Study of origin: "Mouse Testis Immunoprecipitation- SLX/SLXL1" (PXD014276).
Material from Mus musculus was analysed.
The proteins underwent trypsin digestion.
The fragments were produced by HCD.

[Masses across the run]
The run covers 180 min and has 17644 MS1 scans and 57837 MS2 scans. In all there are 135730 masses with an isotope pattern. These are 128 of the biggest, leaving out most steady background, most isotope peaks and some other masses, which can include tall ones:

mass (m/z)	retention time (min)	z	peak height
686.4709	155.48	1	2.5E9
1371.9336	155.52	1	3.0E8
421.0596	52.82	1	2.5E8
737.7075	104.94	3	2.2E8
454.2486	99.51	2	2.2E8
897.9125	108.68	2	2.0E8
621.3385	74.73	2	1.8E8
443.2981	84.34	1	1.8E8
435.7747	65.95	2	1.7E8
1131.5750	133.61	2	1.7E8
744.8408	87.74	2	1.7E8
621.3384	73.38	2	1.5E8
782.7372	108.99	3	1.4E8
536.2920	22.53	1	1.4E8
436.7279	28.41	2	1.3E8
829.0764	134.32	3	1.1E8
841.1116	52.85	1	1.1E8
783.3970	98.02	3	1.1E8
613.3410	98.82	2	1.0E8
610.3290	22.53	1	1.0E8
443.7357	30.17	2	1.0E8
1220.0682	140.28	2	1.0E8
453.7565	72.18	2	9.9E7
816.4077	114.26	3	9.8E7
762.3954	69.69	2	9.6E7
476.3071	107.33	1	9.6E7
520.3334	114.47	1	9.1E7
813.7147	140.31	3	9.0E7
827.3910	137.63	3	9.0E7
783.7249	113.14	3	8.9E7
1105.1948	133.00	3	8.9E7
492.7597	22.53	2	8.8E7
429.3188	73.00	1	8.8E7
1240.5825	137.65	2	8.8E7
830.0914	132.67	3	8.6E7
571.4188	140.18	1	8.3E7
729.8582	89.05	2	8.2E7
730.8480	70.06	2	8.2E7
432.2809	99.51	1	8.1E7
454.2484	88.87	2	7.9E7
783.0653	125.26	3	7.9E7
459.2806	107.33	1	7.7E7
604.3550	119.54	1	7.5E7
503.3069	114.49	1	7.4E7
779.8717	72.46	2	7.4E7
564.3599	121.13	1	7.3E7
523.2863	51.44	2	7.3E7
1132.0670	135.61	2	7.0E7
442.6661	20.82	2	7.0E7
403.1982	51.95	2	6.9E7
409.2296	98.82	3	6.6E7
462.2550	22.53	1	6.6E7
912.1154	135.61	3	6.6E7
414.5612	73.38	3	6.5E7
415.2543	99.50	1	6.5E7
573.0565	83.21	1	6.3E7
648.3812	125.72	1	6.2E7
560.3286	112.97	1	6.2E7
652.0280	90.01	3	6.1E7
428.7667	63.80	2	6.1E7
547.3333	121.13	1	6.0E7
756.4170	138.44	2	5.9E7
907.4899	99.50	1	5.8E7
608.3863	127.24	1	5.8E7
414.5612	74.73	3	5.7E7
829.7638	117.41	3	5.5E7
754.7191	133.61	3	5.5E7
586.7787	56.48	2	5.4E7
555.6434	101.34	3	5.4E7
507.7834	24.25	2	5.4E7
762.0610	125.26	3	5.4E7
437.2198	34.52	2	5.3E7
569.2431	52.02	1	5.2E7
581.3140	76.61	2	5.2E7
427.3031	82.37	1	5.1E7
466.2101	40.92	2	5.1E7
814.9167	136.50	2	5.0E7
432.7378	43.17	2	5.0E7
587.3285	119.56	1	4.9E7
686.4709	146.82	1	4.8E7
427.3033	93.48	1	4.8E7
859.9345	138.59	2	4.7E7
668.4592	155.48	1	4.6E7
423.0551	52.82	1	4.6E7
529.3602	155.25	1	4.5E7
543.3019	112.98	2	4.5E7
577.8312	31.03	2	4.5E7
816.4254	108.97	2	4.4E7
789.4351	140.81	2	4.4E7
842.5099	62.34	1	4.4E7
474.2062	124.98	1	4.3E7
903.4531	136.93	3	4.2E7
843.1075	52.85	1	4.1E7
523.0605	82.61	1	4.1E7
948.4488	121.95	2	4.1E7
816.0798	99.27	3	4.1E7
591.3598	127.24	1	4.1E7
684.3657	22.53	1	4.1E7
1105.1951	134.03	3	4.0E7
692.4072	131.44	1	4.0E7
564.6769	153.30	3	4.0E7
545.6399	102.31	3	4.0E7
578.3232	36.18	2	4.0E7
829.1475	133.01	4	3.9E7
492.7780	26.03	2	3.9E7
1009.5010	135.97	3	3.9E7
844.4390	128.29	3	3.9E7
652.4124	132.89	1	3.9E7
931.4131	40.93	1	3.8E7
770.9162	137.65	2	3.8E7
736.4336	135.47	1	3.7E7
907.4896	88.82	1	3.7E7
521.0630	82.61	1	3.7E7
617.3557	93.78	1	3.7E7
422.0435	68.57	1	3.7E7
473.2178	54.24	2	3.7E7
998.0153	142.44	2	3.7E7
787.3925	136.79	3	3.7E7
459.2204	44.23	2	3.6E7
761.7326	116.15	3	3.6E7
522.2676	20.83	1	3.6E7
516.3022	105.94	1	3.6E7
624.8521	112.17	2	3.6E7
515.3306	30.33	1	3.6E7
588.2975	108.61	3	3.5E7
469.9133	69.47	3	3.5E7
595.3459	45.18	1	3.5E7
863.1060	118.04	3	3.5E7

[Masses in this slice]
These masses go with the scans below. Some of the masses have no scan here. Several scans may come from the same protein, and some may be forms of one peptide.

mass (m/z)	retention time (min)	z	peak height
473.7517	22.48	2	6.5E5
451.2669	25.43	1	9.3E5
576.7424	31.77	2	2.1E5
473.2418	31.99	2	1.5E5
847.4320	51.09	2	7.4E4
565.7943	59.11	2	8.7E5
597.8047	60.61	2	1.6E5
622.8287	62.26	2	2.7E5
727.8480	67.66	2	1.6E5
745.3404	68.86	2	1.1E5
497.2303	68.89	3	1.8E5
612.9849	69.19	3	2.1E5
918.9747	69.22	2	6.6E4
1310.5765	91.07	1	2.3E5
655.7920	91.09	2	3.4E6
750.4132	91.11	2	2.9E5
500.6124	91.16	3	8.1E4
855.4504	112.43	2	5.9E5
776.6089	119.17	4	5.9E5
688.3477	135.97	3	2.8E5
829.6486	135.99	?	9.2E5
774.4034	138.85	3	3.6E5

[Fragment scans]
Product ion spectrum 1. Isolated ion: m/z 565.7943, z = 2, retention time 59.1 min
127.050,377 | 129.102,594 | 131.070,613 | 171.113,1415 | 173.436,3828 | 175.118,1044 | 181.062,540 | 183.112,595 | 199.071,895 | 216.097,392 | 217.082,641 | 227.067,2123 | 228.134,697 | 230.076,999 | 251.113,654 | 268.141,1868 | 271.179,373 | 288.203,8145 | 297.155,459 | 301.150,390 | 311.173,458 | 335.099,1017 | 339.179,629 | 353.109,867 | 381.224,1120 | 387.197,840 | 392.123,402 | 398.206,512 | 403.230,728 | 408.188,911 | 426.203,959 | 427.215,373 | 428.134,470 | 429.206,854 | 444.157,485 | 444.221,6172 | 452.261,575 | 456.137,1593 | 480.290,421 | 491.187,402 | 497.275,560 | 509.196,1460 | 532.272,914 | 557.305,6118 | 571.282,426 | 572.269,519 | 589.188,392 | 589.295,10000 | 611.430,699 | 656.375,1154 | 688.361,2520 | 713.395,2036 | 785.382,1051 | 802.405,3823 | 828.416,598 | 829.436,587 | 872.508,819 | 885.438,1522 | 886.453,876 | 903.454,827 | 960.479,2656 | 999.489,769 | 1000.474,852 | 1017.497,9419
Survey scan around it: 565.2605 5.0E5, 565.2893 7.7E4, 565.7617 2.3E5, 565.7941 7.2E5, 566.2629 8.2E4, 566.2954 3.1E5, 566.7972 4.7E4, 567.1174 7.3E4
Suggested sequence: unassigned

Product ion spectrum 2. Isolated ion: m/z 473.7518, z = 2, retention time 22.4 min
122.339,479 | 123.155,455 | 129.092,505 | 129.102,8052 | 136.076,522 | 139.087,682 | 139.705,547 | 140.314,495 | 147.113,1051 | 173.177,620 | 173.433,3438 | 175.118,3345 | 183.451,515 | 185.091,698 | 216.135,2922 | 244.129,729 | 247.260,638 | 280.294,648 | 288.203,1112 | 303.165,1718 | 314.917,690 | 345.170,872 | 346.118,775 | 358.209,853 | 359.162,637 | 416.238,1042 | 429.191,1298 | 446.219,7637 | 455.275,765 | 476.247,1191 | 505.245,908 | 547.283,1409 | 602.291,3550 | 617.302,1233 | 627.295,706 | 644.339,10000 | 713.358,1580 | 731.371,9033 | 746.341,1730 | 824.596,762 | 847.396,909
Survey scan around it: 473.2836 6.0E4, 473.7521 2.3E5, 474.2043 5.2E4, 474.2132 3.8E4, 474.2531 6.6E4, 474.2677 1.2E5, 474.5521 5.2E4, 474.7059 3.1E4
Suggested sequence: SKSPASVDR (confidence 99%)
Annotation: 175.118: y1; 476.247: y4; 547.283: y5; 644.339: y6; 731.371: y7; 216.135: b2; 303.165: b3; 713.358: y7-H2O; 185.091: int(SP)

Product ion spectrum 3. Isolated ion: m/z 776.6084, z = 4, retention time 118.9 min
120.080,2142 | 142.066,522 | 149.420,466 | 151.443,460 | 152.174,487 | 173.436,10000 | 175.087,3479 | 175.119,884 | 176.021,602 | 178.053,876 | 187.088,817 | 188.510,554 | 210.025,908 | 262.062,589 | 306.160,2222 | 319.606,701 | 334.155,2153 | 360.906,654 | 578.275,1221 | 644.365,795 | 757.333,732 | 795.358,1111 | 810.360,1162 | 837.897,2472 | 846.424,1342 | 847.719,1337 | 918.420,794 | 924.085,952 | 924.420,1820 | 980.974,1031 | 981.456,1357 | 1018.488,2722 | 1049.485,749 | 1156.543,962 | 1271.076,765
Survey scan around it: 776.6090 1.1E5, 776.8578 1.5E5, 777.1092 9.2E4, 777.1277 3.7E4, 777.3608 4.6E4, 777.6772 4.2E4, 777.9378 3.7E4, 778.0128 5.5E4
Suggested sequence: no reliable match

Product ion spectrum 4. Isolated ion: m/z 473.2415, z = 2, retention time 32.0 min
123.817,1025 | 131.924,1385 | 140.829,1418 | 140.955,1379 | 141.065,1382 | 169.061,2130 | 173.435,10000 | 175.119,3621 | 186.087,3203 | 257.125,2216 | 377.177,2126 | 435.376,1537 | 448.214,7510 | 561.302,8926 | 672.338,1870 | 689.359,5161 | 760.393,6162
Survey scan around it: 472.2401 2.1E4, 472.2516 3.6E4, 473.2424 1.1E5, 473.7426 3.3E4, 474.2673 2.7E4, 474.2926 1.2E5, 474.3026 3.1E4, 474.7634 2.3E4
Suggested sequence: ANAQLASDR (confidence 99%)
Annotation: 175.119: y1; 377.177: y3; 448.214: y4; 561.302: y5; 689.359: y6; 760.393: y7; 186.087: b2; 257.125: b3; 672.338: y6-NH3; 169.061: b2-NH3

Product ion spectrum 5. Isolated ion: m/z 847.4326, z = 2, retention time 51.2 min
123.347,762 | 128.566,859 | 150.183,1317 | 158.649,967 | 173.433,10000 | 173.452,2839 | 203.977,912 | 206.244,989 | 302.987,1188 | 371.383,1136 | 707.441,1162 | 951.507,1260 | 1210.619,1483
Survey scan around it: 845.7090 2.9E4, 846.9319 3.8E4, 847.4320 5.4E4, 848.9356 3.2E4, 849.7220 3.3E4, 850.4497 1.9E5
Suggested sequence: NQLQMQIAHQQQAR (confidence 60%)
Annotation: 951.507: y8; 1210.619: y10

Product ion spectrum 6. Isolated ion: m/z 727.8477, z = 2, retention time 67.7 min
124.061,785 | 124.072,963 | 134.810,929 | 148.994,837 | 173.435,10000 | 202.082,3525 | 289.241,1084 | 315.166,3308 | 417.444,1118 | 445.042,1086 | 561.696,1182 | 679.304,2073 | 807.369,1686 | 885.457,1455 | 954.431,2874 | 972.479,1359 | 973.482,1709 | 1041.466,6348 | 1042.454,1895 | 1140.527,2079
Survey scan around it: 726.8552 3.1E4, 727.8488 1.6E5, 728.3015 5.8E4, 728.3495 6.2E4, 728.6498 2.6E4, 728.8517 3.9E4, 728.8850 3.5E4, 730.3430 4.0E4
Suggested sequence: SNLVSFQESNSSR (confidence 99%)
Annotation: 679.304: y6; 807.369: y7; 954.431: y8; 1041.466: y9; 1140.527: y10; 202.082: b2; 315.166: b3

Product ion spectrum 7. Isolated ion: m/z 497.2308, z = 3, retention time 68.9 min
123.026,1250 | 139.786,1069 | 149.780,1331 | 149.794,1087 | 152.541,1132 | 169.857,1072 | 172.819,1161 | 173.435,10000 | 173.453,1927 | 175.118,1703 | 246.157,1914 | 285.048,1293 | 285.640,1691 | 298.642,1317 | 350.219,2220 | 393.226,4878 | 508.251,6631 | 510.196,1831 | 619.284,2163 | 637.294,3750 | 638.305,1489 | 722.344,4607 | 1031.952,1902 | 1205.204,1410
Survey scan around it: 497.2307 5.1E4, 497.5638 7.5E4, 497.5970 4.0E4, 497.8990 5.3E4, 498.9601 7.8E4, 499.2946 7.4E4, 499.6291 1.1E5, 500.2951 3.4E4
Suggested sequence: VLHQEDMEDFAR (confidence 99%)
Annotation: 175.118: y1; 246.157: y2; 393.226: y3; 508.251: y4; 637.294: y5; 350.219: b3; 722.344: b6; 619.284: y5-H2O; 510.196: int(HQED)

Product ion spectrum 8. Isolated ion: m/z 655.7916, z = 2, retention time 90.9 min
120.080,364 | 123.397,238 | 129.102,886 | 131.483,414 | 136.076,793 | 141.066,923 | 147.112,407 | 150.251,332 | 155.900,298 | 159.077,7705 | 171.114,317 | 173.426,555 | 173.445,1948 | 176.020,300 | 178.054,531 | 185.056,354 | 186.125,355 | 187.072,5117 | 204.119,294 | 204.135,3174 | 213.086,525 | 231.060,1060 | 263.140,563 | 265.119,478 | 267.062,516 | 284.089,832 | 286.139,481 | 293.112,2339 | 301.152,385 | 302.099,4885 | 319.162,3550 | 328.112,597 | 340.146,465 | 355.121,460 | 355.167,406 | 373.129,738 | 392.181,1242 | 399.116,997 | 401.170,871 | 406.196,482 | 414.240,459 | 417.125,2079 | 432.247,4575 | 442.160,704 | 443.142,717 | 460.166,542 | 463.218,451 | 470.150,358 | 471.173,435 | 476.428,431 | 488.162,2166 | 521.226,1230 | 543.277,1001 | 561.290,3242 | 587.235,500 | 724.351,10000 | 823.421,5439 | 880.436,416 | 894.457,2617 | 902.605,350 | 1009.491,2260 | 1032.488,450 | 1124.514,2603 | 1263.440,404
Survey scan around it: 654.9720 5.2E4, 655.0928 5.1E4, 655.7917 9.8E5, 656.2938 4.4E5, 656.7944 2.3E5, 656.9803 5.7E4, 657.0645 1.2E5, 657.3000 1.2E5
Suggested sequence: DADDAVYELDGK (confidence 99%)
Annotation: 147.112: y1; 204.135: y2; 319.162: y3; 432.247: y4; 561.290: y5; 724.351: y6; 823.421: y7; 894.457: y8; 1009.491: y9; 1124.514: y10; 187.072: b2; 302.099: b3; 417.125: b4; 488.162: b5; 587.235: b6; 129.102: y1-H2O; 186.125: y2-H2O; 301.152: y3-H2O; 414.240: y4-H2O; 543.277: y5-H2O; 284.089: b3-H2O; 399.116: b4-H2O; 470.150: b5-H2O; 159.077: a2; 460.166: a5; 171.114: int(AV); 231.060: int(DD); 263.140: int(VY); 265.119: int(YE-CO); 286.139: int(DAV); 293.112: int(YE); 392.181: int(VYE); 401.170: int(DDAV); 406.196: int(YEL); 463.218: int(AVYE); 521.226: int(YELD); 136.076: immonium Y

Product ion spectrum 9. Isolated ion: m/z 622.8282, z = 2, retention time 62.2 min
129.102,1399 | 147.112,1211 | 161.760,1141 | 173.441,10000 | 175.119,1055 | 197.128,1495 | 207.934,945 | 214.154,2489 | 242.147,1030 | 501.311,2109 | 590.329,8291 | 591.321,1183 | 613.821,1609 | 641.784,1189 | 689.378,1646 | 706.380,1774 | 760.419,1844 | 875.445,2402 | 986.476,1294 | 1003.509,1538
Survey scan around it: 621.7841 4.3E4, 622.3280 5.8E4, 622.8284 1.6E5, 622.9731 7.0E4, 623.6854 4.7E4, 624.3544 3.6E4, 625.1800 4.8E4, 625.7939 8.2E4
Suggested sequence: QLQDAVTNVEK (confidence 99%)
Annotation: 147.112: y1; 689.378: y6; 760.419: y7; 875.445: y8; 1003.509: y9; 242.147: b2; 129.102: y1-H2O; 986.476: y9-NH3; 214.154: a2; 613.821: prec-H2O²⁺

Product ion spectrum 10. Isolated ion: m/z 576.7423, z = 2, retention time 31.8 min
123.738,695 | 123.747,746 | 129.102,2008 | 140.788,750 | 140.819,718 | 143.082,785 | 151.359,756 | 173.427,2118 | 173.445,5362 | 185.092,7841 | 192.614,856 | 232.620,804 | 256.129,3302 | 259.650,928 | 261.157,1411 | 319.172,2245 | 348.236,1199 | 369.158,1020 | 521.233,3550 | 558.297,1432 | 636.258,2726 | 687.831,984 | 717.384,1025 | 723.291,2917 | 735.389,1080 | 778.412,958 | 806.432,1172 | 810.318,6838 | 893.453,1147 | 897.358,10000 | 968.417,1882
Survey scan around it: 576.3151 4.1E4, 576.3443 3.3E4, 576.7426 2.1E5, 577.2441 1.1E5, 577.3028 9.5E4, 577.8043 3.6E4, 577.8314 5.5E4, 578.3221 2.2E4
Suggested sequence: (ac)-AAASSSDSDSGR (confidence 99%)
Annotation: 319.172: y3; 521.233: y5; 636.258: y6; 723.291: y7; 810.318: y8; 897.358: y9; 185.092: b2; 256.129: b3; 143.082: int(AA)

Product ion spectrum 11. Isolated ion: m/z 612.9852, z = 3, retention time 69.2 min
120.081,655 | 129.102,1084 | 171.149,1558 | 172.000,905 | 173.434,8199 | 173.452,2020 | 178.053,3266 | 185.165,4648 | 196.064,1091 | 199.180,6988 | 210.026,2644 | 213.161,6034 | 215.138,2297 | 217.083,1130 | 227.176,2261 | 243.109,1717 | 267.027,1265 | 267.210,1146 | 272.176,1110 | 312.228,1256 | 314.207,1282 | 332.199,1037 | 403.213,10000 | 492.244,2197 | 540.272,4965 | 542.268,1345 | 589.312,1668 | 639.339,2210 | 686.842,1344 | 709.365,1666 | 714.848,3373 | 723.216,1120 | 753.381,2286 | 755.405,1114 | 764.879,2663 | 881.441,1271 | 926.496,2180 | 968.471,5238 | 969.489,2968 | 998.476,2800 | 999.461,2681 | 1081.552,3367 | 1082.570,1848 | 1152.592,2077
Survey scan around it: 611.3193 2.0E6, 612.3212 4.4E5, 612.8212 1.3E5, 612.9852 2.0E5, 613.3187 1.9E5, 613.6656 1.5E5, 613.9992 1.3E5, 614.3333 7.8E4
Suggested sequence: ILSENQALSQNVHPMR (confidence 99%)
Annotation: 403.213: y3; 540.272: y4; 639.339: y5; 753.381: y6; 881.441: y7; 968.471: y8; 1081.552: y9; 1152.592: y10; 227.176: b2; 314.207: b3; 199.180: a2

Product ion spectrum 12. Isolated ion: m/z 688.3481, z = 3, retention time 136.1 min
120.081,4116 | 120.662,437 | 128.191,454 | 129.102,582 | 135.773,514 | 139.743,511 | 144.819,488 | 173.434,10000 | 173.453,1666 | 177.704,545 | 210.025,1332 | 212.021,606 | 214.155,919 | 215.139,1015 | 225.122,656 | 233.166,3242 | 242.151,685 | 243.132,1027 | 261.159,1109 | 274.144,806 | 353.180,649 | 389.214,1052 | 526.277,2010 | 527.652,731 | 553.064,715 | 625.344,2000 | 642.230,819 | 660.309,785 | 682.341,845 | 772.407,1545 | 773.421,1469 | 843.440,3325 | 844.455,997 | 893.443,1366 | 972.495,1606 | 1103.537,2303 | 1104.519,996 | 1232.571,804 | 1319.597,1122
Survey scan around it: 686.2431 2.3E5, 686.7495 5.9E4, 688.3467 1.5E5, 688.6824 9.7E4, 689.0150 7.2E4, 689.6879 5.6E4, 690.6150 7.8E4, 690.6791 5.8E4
Suggested sequence: FLQLELSEMEAFVNQHK (confidence 99%)
Annotation: 526.277: y4; 625.344: y5; 772.407: y6; 843.440: y7; 972.495: y8; 1103.537: y9; 1232.571: y10; 1319.597: y11; 660.309: y11²⁺; 261.159: b2; 389.214: b3; 129.102: y1-H2O; 893.443: y15-NH3²⁺; 233.166: a2; 682.341: prec-H2O³⁺; 214.155: int(LQ-CO); 215.139: int(LE-CO); 225.122: int(LE-H2O); 242.151: int(LQ); 243.132: int(LE); 120.081: immonium F

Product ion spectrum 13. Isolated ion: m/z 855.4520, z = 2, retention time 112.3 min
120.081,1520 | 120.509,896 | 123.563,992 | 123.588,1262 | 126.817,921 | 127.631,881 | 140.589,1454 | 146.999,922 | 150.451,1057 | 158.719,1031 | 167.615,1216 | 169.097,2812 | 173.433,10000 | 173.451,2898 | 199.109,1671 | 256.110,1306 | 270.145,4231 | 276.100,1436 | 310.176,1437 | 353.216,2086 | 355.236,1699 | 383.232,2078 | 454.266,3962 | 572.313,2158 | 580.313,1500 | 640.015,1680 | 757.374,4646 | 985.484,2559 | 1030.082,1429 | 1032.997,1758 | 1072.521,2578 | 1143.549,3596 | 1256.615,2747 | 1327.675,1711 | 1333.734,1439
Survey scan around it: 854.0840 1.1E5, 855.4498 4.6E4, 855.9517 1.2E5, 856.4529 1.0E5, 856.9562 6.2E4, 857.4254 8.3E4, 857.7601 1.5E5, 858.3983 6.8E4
Suggested sequence: TPALALASGPC(cam)VYVYK (confidence 99%)
Annotation: 310.176: y2; 572.313: y4; 985.484: y8; 1072.521: y9; 1143.549: y10; 1327.675: y12; 199.109: b2; 270.145: b3; 383.232: b4; 454.266: b5; 355.236: a4

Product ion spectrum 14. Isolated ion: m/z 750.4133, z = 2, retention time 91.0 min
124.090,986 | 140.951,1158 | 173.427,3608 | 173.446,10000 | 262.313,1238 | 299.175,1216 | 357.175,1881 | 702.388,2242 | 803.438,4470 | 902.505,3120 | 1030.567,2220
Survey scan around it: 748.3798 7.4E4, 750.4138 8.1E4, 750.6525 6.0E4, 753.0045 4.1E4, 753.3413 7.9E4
Suggested sequence: LGLDAQVTSIQAQR (confidence 90%)
Annotation: 702.388: y6; 803.438: y7; 902.505: y8; 1030.567: y9; 357.175: int(GLDA)

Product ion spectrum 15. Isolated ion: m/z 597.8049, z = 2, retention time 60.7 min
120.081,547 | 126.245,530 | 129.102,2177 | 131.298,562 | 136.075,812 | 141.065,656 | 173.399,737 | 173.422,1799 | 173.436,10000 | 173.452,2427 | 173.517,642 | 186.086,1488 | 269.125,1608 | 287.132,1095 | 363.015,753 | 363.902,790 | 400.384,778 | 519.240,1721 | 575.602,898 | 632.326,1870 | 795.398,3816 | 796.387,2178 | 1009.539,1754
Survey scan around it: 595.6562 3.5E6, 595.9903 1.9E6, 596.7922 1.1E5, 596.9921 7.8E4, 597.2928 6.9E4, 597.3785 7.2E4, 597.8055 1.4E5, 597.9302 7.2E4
Suggested sequence: ANTLYIDQEK (confidence 99%)
Annotation: 519.240: y4; 632.326: y5; 795.398: y6; 1009.539: y8; 186.086: b2; 287.132: b3; 129.102: y1-H2O; 269.125: b3-H2O; 136.075: immonium Y

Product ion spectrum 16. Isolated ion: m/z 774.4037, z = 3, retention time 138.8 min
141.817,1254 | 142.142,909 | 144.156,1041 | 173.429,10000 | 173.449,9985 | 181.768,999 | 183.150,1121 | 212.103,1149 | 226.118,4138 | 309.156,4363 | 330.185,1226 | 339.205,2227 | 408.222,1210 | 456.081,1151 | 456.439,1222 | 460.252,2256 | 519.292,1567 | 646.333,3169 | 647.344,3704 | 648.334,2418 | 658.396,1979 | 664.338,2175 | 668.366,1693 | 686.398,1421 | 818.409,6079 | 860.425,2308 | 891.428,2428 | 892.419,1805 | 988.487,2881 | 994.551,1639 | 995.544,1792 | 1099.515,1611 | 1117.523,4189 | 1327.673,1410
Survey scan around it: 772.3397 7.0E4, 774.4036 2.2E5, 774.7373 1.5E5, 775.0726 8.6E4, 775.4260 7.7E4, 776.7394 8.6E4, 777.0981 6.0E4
Suggested sequence: FSLPQLPPNPLEQDVWNQAK (confidence 90%)
Annotation: 460.252: y4; 646.333: y5; 860.425: y7; 988.487: y8; 1117.523: y9; 1327.673: y11; 664.338: y11²⁺; 818.409: y14²⁺; 686.398: b6; 994.551: b9; 1099.515: y9-H2O; 330.185: b3-H2O; 668.366: b6-H2O; 658.396: a6; 309.156: int(PPN); 339.205: int(LPQ); 519.292: int(PPNPL); 648.334: int(PPNPLE)

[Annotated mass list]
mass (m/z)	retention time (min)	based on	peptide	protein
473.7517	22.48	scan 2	SKSPASVDR	Srsf5
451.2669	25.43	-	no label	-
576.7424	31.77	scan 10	(ac)-AAASSSDSDSGR	Bbs1
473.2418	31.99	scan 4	ANAQLASDR	Tekt3
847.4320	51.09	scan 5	NQLQMQIAHQQQAR (uncertain)	Cfap53, if the peptide is right
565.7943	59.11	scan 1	no label	-
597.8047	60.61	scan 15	ANTLYIDQEK	Tekt3
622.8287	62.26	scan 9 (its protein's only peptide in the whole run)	QLQDAVTNVEK	Cibar1 (rests on one peptide)
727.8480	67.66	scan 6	SNLVSFQESNSSR	Tekt3
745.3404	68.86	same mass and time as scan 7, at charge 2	VLHQEDMEDFAR	Cfap53
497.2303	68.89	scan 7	VLHQEDMEDFAR	Cfap53
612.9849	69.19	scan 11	ILSENQALSQNVHPMR	Cfap53
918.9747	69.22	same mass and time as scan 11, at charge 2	ILSENQALSQNVHPMR	Cfap53
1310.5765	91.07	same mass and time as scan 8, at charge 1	DADDAVYELDGK	Srsf5
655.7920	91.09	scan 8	DADDAVYELDGK	Srsf5
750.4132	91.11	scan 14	LGLDAQVTSIQAQR	Cfap53
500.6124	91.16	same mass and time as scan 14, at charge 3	LGLDAQVTSIQAQR	Cfap53
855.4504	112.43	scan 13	TPALALASGPC(cam)VYVYK	Bbs1
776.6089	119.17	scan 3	no label	-
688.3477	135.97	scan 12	FLQLELSEMEAFVNQHK	Bbs1
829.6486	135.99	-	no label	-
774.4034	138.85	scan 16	FSLPQLPPNPLEQDVWNQAK	Bbs1

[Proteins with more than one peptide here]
- Scans 2 and 8: 2 peptides of Serine/arginine-rich splicing factor 5 (Srsf5, O35326). These scans cover residues 49-60 and 245-253 of its 269 residues.
- Scans 4, 6 and 15: 3 peptides of Tektin-3 (Tekt3, Q6X6Z7). These scans cover residues 102-114, 240-248 and 463-472 of its 490 residues.
- Scans 7, 11 and 14: 3 peptides of Cilia- and flagella-associated protein 53 (Cfap53, Q9D439). These scans cover residues 232-245, 428-439 and 490-505 of its 514 residues. Scan 5 may belong here too.
- Scans 10, 12, 13 and 16: 4 peptides of BBSome complex member BBS1 (Bbs1, Q3V3N7). These scans cover residues 2-13, 101-116, 124-143 and 174-190 of its 593 residues.